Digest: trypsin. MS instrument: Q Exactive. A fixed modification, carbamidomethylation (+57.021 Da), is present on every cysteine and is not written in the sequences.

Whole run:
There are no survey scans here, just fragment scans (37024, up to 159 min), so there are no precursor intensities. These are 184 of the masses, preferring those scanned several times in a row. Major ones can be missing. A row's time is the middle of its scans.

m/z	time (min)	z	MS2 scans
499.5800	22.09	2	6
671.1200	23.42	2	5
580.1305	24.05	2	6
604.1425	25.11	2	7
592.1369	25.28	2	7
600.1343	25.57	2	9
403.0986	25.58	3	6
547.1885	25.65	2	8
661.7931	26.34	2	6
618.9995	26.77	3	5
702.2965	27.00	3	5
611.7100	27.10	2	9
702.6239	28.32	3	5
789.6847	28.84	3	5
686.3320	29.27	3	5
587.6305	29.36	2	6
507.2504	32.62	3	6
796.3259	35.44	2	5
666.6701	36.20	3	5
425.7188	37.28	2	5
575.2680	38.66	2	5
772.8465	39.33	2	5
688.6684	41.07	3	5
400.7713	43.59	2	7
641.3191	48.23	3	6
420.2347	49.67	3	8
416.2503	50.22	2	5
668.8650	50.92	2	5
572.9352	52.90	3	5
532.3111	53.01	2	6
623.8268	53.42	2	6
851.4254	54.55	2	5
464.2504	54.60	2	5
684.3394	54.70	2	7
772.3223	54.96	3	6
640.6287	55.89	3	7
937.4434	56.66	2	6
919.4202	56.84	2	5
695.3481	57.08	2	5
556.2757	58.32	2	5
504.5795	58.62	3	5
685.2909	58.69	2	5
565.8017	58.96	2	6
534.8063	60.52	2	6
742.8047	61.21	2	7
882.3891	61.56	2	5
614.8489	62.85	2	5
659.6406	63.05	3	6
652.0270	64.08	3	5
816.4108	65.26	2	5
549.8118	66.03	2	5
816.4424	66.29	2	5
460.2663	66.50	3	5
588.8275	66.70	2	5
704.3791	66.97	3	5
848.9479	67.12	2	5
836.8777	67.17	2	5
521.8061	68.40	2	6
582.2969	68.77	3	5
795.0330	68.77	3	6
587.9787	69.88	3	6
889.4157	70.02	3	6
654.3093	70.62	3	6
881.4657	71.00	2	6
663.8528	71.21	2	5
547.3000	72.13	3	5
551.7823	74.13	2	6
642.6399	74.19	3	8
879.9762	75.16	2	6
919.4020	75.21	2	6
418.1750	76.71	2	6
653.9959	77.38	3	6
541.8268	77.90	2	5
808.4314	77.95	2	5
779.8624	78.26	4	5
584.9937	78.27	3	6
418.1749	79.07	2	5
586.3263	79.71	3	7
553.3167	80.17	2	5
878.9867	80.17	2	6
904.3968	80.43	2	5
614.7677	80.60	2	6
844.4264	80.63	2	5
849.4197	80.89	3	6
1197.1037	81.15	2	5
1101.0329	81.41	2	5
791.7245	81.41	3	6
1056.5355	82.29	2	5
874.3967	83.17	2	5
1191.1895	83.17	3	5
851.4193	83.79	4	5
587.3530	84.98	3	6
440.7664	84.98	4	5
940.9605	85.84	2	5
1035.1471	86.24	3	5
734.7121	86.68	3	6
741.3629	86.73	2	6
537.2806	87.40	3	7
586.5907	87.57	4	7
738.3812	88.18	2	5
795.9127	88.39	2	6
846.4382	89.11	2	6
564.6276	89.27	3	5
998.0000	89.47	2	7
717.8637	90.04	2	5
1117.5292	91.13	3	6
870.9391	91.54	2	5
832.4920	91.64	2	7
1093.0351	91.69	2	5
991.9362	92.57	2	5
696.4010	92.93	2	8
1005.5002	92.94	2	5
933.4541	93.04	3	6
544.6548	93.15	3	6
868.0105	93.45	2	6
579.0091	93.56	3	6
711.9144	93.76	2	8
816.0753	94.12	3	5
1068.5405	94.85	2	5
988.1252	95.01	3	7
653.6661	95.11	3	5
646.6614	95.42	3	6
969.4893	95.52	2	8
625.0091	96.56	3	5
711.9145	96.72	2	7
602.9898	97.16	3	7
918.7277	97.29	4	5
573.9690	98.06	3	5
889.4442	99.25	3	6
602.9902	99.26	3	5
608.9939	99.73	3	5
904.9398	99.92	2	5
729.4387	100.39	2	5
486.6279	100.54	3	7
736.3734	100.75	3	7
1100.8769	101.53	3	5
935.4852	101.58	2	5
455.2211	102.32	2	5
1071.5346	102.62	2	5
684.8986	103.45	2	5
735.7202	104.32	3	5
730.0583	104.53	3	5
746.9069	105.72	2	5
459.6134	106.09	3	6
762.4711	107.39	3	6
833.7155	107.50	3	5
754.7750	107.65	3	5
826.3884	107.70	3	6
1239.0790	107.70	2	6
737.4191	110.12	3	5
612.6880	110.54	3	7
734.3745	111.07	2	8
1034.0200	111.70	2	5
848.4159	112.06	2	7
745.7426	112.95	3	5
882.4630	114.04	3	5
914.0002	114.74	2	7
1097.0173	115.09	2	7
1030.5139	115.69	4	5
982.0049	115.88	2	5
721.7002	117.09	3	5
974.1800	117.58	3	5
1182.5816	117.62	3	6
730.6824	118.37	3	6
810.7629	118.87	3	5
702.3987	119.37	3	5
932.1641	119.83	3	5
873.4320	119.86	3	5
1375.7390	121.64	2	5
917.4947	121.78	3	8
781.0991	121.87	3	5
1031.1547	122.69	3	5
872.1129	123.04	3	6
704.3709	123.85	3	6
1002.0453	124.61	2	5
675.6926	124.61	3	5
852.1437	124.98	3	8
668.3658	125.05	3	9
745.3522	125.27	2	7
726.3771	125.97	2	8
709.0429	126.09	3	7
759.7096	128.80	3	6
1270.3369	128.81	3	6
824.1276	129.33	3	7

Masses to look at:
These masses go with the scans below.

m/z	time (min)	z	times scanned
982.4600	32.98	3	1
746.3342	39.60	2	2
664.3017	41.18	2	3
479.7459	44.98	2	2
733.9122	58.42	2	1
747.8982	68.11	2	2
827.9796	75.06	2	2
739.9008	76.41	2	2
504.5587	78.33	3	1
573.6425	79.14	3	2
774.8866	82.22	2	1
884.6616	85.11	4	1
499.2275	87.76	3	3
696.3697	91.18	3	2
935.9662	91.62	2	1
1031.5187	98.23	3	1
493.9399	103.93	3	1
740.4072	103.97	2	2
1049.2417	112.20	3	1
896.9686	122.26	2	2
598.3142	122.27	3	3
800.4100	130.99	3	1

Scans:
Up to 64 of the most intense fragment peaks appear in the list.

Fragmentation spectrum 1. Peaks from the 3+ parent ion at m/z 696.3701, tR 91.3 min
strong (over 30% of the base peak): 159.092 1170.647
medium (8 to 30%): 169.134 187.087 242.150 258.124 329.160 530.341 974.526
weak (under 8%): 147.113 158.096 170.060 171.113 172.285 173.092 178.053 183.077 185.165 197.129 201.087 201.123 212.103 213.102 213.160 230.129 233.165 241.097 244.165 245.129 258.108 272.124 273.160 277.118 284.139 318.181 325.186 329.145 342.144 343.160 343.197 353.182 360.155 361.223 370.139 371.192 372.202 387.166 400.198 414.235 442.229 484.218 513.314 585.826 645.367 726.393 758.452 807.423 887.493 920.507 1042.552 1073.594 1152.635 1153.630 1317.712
Candidate sequences: {"AAWAEAGLFPVSELDNLRK": "95%"}
Ion assignments: 147.113 (y1), 159.092 (immonium W), 169.134 (int PV-28), 171.113 (int GL), 173.092 (int AE-28), 183.077 (int AE-18), 197.129 (int PV), 201.087 (int AE), 230.129 (int AW-28), 242.150 (int AGL), 245.129 (int FP), 258.108 (int EAG), 258.124 (int AW), 272.124 (int AEA), 318.181 (int GLF), 329.145 (int AEAG), 329.160 (b3), 343.160 (int LDN), 371.192 (int EAGL), 372.202 (a4), 387.166 (int WAE), 400.198 (b4), 513.314 (y4-17), 530.341 (y4), 585.826 (y10^2), 645.367 (y5), 758.452 (y6), 887.493 (y7), 974.526 (y8), 1073.594 (y9), 1152.635 (y10-18), 1153.630 (y10-17), 1170.647 (y10), 1317.712 (y11)

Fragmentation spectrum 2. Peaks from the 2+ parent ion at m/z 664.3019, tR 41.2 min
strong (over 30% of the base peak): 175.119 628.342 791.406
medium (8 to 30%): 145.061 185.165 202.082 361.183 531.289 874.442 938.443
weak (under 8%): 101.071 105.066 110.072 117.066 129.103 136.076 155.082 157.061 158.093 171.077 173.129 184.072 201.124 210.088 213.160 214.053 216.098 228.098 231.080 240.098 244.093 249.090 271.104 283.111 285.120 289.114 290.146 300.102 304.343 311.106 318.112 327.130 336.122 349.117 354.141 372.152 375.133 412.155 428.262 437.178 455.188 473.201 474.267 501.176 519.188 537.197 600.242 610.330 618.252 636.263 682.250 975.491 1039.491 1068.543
Candidate sequences: {"SGGSTM(+15.99)YPGIADR": "99%"}
Ion assignments: 117.066 (a2), 136.076 (immonium Y), 145.061 (b2), 155.082 (int PG), 158.093 (y1-17), 175.119 (y1), 184.072 (b3-18), 202.082 (b3), 231.080 (int TM(+15.99)-18), 249.090 (int TM(+15.99)), 271.104 (b4-18), 283.111 (int M(+15.99)Y-28), 289.114 (b4), 290.146 (y2), 311.106 (int M(+15.99)Y), 318.112 (int STM(+15.99)-18), 336.122 (int STM(+15.99)), 361.183 (y3), 372.152 (b5-18), 412.155 (int TM(+15.99)Y), 473.201 (b6-64), 474.267 (y4), 519.188 (b6-18), 531.289 (y5), 537.197 (b6), 610.330 (y6-18), 628.342 (y6), 636.263 (b7-64), 682.250 (b7-18), 791.406 (y7), 874.442 (y8-64), 938.443 (y8), 975.491 (y9-64), 1039.491 (y9)

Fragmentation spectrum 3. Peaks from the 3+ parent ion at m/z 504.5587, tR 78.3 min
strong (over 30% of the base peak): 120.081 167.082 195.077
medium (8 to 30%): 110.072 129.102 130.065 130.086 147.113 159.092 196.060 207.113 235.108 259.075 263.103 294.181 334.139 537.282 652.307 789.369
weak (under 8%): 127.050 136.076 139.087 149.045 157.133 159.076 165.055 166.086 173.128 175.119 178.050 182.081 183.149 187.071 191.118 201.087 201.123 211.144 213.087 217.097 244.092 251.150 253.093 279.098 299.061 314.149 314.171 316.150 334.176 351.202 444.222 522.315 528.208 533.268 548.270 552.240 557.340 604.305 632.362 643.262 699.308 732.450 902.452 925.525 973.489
Candidate sequences: {"EM(+15.99)FDALHDWGFK": "99%"}
Ion assignments: 110.072 (immonium H), 120.081 (immonium F), 129.102 (y1-18), 130.086 (y1-17), 147.113 (y1), 159.076 (int DA-28), 159.092 (immonium W), 187.071 (int DA), 213.087 (b2-64), 235.108 (int FD-28), 251.150 (int LH), 253.093 (int HD), 259.075 (b2-18), 263.103 (int FD), 294.181 (y2), 334.139 (int FDA), 334.176 (y3-17), 351.202 (y3), 537.282 (y4), 652.307 (y5), 789.369 (y6), 902.452 (y7), 973.489 (y8)

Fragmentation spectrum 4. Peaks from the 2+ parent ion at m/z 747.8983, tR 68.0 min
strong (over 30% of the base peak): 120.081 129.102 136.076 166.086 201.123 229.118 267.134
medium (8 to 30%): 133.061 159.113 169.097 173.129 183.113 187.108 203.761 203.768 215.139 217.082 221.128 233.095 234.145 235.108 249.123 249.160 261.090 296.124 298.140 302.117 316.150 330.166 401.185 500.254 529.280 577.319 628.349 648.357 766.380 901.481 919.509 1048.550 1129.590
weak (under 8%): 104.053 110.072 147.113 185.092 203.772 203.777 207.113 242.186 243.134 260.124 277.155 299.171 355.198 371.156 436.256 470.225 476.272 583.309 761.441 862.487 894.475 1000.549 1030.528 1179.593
Candidate sequences: {"VETGTLKP(+15.99)GMVVTF": "65%", "VETGTLKPGM(+15.99)VVTF": "35%"}
Ion assignments (top candidate): 104.053 (immonium M), 120.081 (immonium F), 166.086 (y1), 201.123 (a2), 229.118 (b2), 249.123 (y2-18), 260.124 (int TGT), 267.134 (y2), 299.171 (int KP(+15.99)G), 302.117 (int P(+15.99)GM), 330.166 (b3), 401.185 (int P(+15.99)GMV), 470.225 (b5-18), 500.254 (int P(+15.99)GMVV), 766.380 (y7), 894.475 (y8), 1030.528 (b10), 1129.590 (b11)

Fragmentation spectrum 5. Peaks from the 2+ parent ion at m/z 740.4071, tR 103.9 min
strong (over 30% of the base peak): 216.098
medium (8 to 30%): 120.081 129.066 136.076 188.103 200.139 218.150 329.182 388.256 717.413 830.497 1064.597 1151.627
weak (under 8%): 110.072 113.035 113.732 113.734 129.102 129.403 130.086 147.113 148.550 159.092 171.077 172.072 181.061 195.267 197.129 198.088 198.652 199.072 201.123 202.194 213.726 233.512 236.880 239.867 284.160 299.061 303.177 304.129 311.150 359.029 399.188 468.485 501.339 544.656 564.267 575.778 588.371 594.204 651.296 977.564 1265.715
Candidate sequences: {"TNISSFLESIGLAK": "99%"}
Ion assignments: 120.081 (immonium F), 129.102 (y1-18), 130.086 (y1-17), 147.113 (y1), 188.103 (a2), 198.088 (b2-18), 199.072 (b2-17), 200.139 (y2-18), 201.123 (y2-17), 216.098 (b2), 218.150 (y2), 329.182 (b3), 388.256 (y4), 399.188 (b4-17), 501.339 (y5), 588.371 (y6), 717.413 (y7), 830.497 (y8), 977.564 (y9), 1064.597 (y10), 1151.627 (y11)

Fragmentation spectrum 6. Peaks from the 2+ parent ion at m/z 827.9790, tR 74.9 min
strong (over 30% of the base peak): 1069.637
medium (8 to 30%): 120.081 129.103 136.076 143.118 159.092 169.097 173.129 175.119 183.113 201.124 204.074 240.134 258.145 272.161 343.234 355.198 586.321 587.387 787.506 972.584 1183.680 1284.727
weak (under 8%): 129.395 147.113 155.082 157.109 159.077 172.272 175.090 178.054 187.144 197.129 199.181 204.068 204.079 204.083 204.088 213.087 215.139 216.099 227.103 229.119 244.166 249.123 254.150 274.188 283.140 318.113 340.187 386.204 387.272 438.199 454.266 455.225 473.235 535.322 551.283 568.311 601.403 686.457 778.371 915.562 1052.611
Candidate sequences: {"VTGITNPGQTVSILVR": "99%"}
Ion assignments: 155.082 (int PG), 157.109 (y1-18), 159.077 (int TG), 173.129 (a2), 175.119 (y1), 183.113 (b2-18), 187.144 (int IT-28), 197.129 (int IT-18), 201.124 (b2), 215.139 (int IT), 216.099 (int TN), 240.134 (b3-18), 254.150 (int TGI-18), 258.145 (b3), 272.161 (int TGI), 274.188 (y2), 283.140 (int PGQ), 386.204 (int GITN), 387.272 (y3), 454.266 (b5-18), 535.322 (y10^2), 568.311 (b6-18), 586.321 (b6), 587.387 (y5), 686.457 (y6), 787.506 (y7), 915.562 (y8), 972.584 (y9), 1052.611 (y10-17), 1069.637 (y10), 1183.680 (y11), 1284.727 (y12)

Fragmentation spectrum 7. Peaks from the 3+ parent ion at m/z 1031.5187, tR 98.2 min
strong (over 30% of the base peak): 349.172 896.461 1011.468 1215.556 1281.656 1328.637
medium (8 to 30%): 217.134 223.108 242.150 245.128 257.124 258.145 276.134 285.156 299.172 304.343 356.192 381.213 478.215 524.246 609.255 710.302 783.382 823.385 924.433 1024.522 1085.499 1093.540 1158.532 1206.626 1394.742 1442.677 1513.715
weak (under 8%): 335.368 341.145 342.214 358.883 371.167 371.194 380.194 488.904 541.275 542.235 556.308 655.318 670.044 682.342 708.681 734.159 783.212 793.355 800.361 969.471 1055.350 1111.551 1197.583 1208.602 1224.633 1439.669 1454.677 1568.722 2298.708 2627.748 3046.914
Candidate sequences: {"FQEHLQLQSIGINAANIGFSTLTMESDK": "99%"}
Ion assignments: 242.150 (int LQ), 257.124 (int NAA), 258.145 (int SIG), 276.134 (b2), 285.156 (int GIN), 299.172 (int INA), 349.172 (y3), 356.192 (int GINA), 371.167 (int NAAN), 380.194 (int EHL), 478.215 (y4), 542.235 (b4), 609.255 (y5), 655.318 (b5), 710.302 (y6), 783.382 (b6), 823.385 (y7), 896.461 (b7), 924.433 (y8), 1011.468 (y9), 1024.522 (b8), 1093.540 (b9-18), 1111.551 (b9), 1158.532 (y10), 1206.626 (b10-18), 1215.556 (y11), 1224.633 (b10), 1281.656 (b11), 1328.637 (y12), 1394.742 (b12), 1442.677 (y13), 1513.715 (y14)

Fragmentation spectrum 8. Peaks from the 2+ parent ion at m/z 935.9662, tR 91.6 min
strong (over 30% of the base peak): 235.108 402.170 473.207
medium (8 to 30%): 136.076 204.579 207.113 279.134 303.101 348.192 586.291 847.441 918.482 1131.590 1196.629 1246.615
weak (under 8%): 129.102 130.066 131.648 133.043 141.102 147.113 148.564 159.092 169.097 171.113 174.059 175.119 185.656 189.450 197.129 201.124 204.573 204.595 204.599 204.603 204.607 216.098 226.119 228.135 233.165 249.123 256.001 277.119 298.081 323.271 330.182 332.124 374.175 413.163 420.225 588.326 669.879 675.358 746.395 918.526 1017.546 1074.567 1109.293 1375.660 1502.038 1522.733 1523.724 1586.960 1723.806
Candidate sequences: {"SFIFEDGGVATASWNIR at M+1": "50%", "SFLFEDGGVATASWNIR at M+1": "50%"}
Ion assignments (top candidate): 159.092 (immonium W), 175.119 (y1), 207.113 (a2), 228.135 (int GVA), 235.108 (b2), 330.182 (b3-18), 348.192 (b3), 588.326 (y4), 675.358 (y5), 746.395 (y6), 847.441 (y7), 918.482 (y8), 1017.546 (y9), 1074.567 (y10), 1131.590 (y11), 1246.615 (y12), 1375.660 (y13), 1522.733 (y14), 1523.724 (y14 isotope)

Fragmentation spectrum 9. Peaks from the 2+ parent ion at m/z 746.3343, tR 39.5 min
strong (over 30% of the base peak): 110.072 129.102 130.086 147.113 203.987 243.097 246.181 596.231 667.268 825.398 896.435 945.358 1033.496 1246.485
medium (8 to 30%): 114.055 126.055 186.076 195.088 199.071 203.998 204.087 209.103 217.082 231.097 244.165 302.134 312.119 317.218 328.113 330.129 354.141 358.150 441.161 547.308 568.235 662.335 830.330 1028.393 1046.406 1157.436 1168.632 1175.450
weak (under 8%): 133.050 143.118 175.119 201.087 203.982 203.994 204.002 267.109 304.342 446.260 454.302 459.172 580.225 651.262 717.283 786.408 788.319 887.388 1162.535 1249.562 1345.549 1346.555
Candidate sequences: {"(+42.01)-AESEHAYDTEAVK": "99%"}
Ion assignments: 110.072 (immonium H), 114.055 (b1), 129.102 (y1-18), 130.086 (y1-17), 147.113 (y1), 199.071 (int ES-18), 201.087 (int EA), 209.103 (int HA), 217.082 (int ES), 231.097 (int TE), 243.097 (b2), 246.181 (y2), 267.109 (int EH), 302.134 (a3), 312.119 (b3-18), 317.218 (y3), 330.129 (b3), 354.141 (int SEH), 441.161 (b4-18), 446.260 (y4), 459.172 (b4), 547.308 (y5), 568.235 (a5), 596.231 (b5), 662.335 (y6), 667.268 (b6), 825.398 (y7), 830.330 (b7), 896.435 (y8), 945.358 (b8), 1028.393 (b9-18), 1033.496 (y9), 1046.406 (b9), 1157.436 (b10-18), 1162.535 (y10), 1175.450 (b10), 1246.485 (b11), 1249.562 (y11), 1345.549 (b12), 1346.555 (b12 isotope)

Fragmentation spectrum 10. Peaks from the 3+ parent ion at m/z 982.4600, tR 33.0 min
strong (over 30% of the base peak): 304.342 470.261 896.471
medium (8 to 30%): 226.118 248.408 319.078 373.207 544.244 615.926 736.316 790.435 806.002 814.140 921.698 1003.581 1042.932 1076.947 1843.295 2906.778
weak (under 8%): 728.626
Candidate sequences: {"ETESSNEQKPEETSTENKPEVTPPEK at M+1": "60%", "something else": "40%"}
Ion assignments: 373.207 (y3), 470.261 (y4), 736.316 (b13-18^2), 896.471 (y8)

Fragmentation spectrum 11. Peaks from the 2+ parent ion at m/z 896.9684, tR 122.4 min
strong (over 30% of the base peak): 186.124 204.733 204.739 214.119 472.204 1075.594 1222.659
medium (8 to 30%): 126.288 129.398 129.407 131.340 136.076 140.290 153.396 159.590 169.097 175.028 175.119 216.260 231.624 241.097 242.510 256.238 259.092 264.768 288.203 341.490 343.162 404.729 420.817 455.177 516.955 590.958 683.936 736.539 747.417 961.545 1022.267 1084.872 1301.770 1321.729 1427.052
Candidate sequences: {"NVEEVFNTITQMVLR": "99%"}
Ion assignments: 175.119 (y1), 186.124 (a2), 214.119 (b2), 259.092 (int EE), 288.203 (y2), 343.162 (b3), 455.177 (b4-17), 472.204 (b4), 747.417 (y6), 961.545 (y8), 1075.594 (y9), 1222.659 (y10), 1321.729 (y11)

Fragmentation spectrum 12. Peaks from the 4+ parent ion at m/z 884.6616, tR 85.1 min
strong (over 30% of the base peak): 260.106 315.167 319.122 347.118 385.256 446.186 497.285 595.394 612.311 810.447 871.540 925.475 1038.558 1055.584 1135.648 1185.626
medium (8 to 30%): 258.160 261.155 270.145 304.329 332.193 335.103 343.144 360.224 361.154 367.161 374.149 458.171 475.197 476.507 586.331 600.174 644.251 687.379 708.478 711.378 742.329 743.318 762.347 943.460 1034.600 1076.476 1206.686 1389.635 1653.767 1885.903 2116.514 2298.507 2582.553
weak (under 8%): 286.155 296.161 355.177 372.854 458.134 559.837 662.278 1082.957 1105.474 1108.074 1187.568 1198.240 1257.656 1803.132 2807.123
Candidate sequences: {"TNVCWVEEGCSSLKPPTCSSAFLDVVDHVNK": "90%"}
Ion assignments: 258.160 (int WV-28), 260.106 (int VC), 261.155 (y2), 286.155 (int WV), 296.161 (int PPT), 315.167 (b3), 319.122 (int CW-28), 335.103 (int CSS), 347.118 (int CW), 360.224 (y3), 374.149 (int NVC), 446.186 (int VCW), 458.171 (b4-17), 475.197 (b4), 497.285 (y4), 612.311 (y5), 644.251 (b5-17), 711.378 (y6), 742.329 (b6-18), 743.318 (b6-17), 810.447 (y7), 925.475 (y8), 943.460 (y17^2), 1038.558 (y9), 1185.626 (y10), 1885.903 (y17)

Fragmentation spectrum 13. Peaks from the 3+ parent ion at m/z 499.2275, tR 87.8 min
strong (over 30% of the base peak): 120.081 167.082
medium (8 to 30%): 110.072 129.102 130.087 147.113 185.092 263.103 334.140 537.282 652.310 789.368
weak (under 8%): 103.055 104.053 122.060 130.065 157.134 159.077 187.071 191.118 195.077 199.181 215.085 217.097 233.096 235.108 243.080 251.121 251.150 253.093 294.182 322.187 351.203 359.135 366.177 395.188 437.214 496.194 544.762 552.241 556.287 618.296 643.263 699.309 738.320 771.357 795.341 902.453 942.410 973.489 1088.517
Relative to scan 3, this peptide measures about 15.99 Da lighter. Shared peaks include scan 3's y1, y2, y3, y4, y5, y6, y7 and y8.
Candidate sequences: {"EMFDALHDWGFK": "99%"}
Ion assignments: 104.053 (immonium M), 110.072 (immonium H), 120.081 (immonium F), 129.102 (y1-18), 130.087 (y1-17), 147.113 (y1), 159.077 (int DA-28), 187.071 (int DA), 233.096 (a2), 235.108 (int FD-28), 243.080 (b2-18), 251.150 (int LH), 253.093 (int HD), 263.103 (int FD), 294.182 (y2), 322.187 (int ALH), 334.140 (int FDA), 351.203 (y3), 359.135 (int DWG), 366.177 (int LHD), 395.188 (y6^2), 437.214 (int DALH), 496.194 (int HDWG), 537.282 (y4), 544.762 (y9^2), 618.296 (y10^2), 652.310 (y5), 771.357 (y6-18), 789.368 (y6), 902.453 (y7), 973.489 (y8), 1088.517 (y9)

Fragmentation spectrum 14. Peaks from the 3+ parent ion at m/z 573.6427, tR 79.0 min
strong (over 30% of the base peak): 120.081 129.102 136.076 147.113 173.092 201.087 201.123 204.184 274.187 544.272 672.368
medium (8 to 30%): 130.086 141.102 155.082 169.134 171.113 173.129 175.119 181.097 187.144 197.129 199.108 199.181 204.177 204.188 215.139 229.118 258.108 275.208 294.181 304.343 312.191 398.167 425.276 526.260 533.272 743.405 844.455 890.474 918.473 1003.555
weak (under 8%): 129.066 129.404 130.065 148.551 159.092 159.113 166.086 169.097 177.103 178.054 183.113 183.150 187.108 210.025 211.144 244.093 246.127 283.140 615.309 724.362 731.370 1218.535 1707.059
Candidate sequences: {"AEGFPTILFAPANDKK": "99%"}
Ion assignments: 120.081 (immonium F), 129.102 (y1-18), 130.086 (y1-17), 147.113 (y1), 173.092 (a2), 187.108 (y3-17^2), 201.087 (b2), 258.108 (b3), 275.208 (y2), 283.140 (int PAN), 294.181 (int PTI-18), 312.191 (int PTI), 398.167 (int PAND), 425.276 (int PTIL), 526.260 (int PANDK), 672.368 (y6), 743.405 (y7), 890.474 (y8), 1003.555 (y9)

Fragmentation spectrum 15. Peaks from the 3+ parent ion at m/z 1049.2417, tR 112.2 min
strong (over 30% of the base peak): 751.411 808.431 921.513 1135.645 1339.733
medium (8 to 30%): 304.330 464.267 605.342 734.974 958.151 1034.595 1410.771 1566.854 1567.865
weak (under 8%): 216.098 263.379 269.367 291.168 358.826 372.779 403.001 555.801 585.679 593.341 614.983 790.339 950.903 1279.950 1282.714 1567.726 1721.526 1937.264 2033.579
Candidate sequences: {"TVPHGLVTPLGSYSGLGVAGFTLLGGTGFLTR": "90%"}
Ion assignments: 216.098 (int GGT), 593.341 (y5), 605.342 (b6), 751.411 (y7), 808.431 (y8), 921.513 (y9), 1034.595 (y10), 1135.645 (y11), 1282.714 (y12), 1339.733 (y13), 1410.771 (y14), 1566.854 (y16), 1567.865 (y16 isotope)

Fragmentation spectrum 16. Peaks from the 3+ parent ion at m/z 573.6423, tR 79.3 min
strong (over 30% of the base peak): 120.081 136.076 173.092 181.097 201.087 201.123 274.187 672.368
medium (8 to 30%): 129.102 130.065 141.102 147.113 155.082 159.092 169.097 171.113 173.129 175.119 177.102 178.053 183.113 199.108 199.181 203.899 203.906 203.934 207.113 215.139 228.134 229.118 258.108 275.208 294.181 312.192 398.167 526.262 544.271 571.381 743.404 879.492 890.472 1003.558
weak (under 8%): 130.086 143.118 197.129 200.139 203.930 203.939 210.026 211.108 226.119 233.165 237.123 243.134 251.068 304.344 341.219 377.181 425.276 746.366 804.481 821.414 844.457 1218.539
The same precursor as scan 14 and at about the same time. Recurring here: that scan's b2, b3, y1, y2, y6, y7, y8 and y9.
Candidate sequences: {"AEGFPTILFAPANDKK": "99%"}
Ion assignments: 120.081 (immonium F), 129.102 (y1-18), 130.086 (y1-17), 147.113 (y1), 173.092 (a2), 201.087 (b2), 258.108 (b3), 275.208 (y2), 294.181 (int PTI-18), 312.192 (int PTI), 398.167 (int PAND), 425.276 (int PTIL), 526.262 (int PANDK), 672.368 (y6), 743.404 (y7), 890.472 (y8), 1003.558 (y9)

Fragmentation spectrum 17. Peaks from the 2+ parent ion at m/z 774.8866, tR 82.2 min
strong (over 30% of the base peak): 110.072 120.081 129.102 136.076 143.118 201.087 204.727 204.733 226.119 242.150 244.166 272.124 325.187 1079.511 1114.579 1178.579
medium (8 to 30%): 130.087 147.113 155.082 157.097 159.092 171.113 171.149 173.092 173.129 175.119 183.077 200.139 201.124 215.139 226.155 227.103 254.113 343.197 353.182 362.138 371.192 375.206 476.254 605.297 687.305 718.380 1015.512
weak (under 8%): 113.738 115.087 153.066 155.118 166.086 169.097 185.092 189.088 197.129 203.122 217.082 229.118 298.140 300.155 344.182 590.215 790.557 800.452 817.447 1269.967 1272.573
Candidate sequences: {"EAAVVDM(+15.99)VLETMPK": "99%"}
Ion assignments: 129.102 (y1-18), 130.087 (y1-17), 143.118 (int AV-28), 147.113 (y1), 171.113 (int AV), 173.092 (a2), 183.077 (b2-18), 201.087 (b2), 226.155 (y2-18), 242.150 (int AAV), 244.166 (y2), 254.113 (b3-18), 272.124 (b3), 343.197 (a4), 344.182 (int LET), 353.182 (b4-18), 362.138 (int VDM(+15.99)), 371.192 (b4), 375.206 (y3), 476.254 (y4), 605.297 (y5), 718.380 (y6), 817.447 (y7), 1015.512 (y9-64), 1079.511 (y9), 1114.579 (y10-64), 1178.579 (y10)

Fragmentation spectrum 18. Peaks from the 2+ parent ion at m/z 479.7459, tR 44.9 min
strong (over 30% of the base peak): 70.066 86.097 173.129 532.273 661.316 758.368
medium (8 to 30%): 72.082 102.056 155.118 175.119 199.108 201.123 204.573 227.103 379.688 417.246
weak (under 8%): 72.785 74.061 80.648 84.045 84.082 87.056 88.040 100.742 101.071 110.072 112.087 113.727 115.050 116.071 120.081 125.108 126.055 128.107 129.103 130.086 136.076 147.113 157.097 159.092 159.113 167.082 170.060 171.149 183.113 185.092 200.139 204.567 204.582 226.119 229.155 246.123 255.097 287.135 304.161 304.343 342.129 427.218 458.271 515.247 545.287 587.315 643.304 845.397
Candidate sequences: {"LSPEDIER": "99%"}
Ion assignments: 70.066 (immonium P), 84.045 (immonium E-18), 86.097 (immonium L/I), 88.040 (immonium D), 102.056 (immonium E), 112.087 (immonium R-17), 157.097 (int SP-28), 167.082 (int SP-18), 173.129 (a2), 175.119 (y1), 183.113 (b2-18), 185.092 (int SP), 199.108 (int PE-28), 201.123 (b2), 227.103 (int PE), 287.135 (y2-17), 304.161 (y2), 342.129 (int PED), 379.688 (y6^2), 417.246 (y3), 427.218 (b4), 515.247 (y4-17), 532.273 (y4), 643.304 (y5-18), 661.316 (y5), 758.368 (y6), 845.397 (y7)

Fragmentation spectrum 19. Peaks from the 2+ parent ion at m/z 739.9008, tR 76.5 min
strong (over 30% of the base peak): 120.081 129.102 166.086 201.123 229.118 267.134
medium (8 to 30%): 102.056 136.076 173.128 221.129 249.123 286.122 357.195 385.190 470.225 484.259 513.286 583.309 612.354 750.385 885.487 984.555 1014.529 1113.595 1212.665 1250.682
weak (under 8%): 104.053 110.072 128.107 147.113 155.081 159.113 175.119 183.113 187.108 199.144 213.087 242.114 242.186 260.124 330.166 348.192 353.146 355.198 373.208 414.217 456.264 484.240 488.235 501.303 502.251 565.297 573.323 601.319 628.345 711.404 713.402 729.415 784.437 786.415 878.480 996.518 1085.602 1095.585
Candidate sequences: {"VETGTLKPGMVVTF": "99%"}
Ion assignments: 102.056 (immonium E), 104.053 (immonium M), 120.081 (immonium F), 155.081 (int PG), 166.086 (y1), 199.144 (int VV), 201.123 (a2), 229.118 (b2), 242.114 (int TGT-18), 242.186 (int LK), 249.123 (y2-18), 260.124 (int TGT), 267.134 (y2), 286.122 (int PGM), 330.166 (b3), 348.192 (y3-18), 373.208 (int TGTL), 385.190 (int PGMV), 414.217 (int KPGM), 470.225 (b5-18), 484.259 (int PGMVV), 488.235 (b5), 573.323 (a6), 583.309 (b6-18), 601.319 (b6), 711.404 (b7-18), 729.415 (b7), 750.385 (y7), 878.480 (y8), 996.518 (b10-18), 1014.529 (b10), 1085.602 (a11), 1095.585 (b11-18), 1113.595 (b11), 1212.665 (b12), 1250.682 (y12)

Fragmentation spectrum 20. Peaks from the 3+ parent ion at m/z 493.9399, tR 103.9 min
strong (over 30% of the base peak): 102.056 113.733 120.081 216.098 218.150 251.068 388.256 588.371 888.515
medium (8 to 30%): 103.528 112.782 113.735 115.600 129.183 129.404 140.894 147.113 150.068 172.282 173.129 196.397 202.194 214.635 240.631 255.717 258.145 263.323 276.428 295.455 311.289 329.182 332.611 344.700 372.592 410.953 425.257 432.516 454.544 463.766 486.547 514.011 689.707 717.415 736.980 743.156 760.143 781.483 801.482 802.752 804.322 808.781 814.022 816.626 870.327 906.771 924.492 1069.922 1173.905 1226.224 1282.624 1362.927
The same neutral mass as scan 5, in a different charge state and at about the same time. Shared peaks include that scan's b2, b3, y1, y2, y4, y6 and y7.
Candidate sequences: {"TNISSFLESIGLAK": "99%"}
Ion assignments: 102.056 (immonium E), 120.081 (immonium F), 147.113 (y1), 216.098 (b2), 218.150 (y2), 258.145 (int SIG), 329.182 (b3), 388.256 (y4), 588.371 (y6), 717.415 (y7)

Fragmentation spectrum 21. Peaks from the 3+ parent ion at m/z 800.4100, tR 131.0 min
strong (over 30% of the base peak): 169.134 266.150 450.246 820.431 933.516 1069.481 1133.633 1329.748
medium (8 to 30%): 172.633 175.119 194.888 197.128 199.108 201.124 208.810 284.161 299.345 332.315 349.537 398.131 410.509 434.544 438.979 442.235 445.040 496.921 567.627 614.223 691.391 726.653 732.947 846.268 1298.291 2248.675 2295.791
Candidate sequences: {"ENGDIDPTLN(+0.98)PVSILEQIFQR": "60%", "EN(+0.98)GDIDPTLNPVSILEQIFQR": "15%", "ENGDIDPTLNPVSILEQIFQR at M+1": "15%"}
Ion assignments (top candidate): 169.134 (int PV-28), 175.119 (y1), 197.128 (int PV), 199.108 (int PT), 201.124 (int SI), 266.150 (int PVS-18), 284.161 (int PVS), 398.131 (b4-18), 450.246 (y3), 691.391 (y5), 820.431 (y6), 933.516 (y7), 1133.633 (y9), 1329.748 (y11)

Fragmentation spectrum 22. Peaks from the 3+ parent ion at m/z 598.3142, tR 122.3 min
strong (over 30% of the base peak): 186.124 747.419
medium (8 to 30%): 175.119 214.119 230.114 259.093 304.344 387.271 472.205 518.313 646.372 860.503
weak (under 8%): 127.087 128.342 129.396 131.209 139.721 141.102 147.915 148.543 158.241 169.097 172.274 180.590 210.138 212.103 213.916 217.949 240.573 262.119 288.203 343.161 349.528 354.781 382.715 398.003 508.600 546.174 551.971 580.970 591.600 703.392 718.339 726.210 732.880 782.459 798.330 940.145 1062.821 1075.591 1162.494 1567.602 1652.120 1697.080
Same neutral mass as scan 11, at another charge and at about the same time. Recurring here: scan 11's b2, b3, b4, y1, y2, y6 and y9.
Candidate sequences: {"NVEEVFNTITQMVLR": "99%"}
Ion assignments: 175.119 (y1), 186.124 (a2), 212.103 (int TQ-18), 214.119 (b2), 230.114 (int TQ), 259.093 (int EE), 262.119 (int FN), 288.203 (y2), 343.161 (b3), 387.271 (y3), 472.205 (b4), 518.313 (y4), 646.372 (y5), 718.339 (b6), 747.419 (y6), 860.503 (y7), 1075.591 (y9)

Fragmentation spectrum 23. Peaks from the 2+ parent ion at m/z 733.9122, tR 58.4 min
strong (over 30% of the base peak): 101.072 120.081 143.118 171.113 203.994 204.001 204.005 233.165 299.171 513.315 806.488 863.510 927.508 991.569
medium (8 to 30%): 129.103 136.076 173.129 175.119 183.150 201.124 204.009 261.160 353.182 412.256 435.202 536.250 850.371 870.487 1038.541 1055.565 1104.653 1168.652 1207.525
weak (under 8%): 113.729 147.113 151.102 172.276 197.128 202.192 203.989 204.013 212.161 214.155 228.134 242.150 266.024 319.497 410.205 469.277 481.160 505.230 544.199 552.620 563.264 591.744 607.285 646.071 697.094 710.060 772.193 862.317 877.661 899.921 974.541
Candidate sequences: {"AVQLQGPIM(+15.99)PIQR": "99%"}
Ion assignments: 101.072 (immonium Q), 143.118 (a2), 171.113 (b2), 175.119 (y1), 299.171 (b3), 412.256 (b4), 469.277 (int VQLQ), 513.315 (y4), 806.488 (y7-64), 863.510 (y8-64), 870.487 (y7), 927.508 (y8), 991.569 (y9-64), 1038.541 (y9-17), 1055.565 (y9), 1104.653 (y10-64), 1168.652 (y10)

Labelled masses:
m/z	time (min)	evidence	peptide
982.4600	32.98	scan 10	ETESSNEQKPEETSTENKPEVTPPEK at M+1 (uncertain)
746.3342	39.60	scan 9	(+42.01)-AESEHAYDTEAVK
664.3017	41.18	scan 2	SGGSTM(+15.99)YPGIADR
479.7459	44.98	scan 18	LSPEDIER
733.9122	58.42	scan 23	AVQLQGPIM(+15.99)PIQR
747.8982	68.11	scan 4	VETGTLKP(+15.99)GMVVTF (site uncertain)
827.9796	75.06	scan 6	VTGITNPGQTVSILVR
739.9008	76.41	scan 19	VETGTLKPGMVVTF
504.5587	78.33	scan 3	EM(+15.99)FDALHDWGFK
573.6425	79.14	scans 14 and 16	AEGFPTILFAPANDKK
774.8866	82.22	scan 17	EAAVVDM(+15.99)VLETMPK
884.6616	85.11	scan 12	TNVCWVEEGCSSLKPPTCSSAFLDVVDHVNK
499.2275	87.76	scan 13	EMFDALHDWGFK
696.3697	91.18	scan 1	AAWAEAGLFPVSELDNLRK
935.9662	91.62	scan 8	SFIFEDGGVATASWNIR at M+1 (I or L uncertain)
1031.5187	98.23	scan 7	FQEHLQLQSIGINAANIGFSTLTMESDK
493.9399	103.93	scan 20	TNISSFLESIGLAK
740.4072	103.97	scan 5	TNISSFLESIGLAK
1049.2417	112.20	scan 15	TVPHGLVTPLGSYSGLGVAGFTLLGGTGFLTR
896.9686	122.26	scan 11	NVEEVFNTITQMVLR
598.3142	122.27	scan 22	NVEEVFNTITQMVLR
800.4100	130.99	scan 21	ENGDIDPTLN(+0.98)PVSILEQIFQR (uncertain)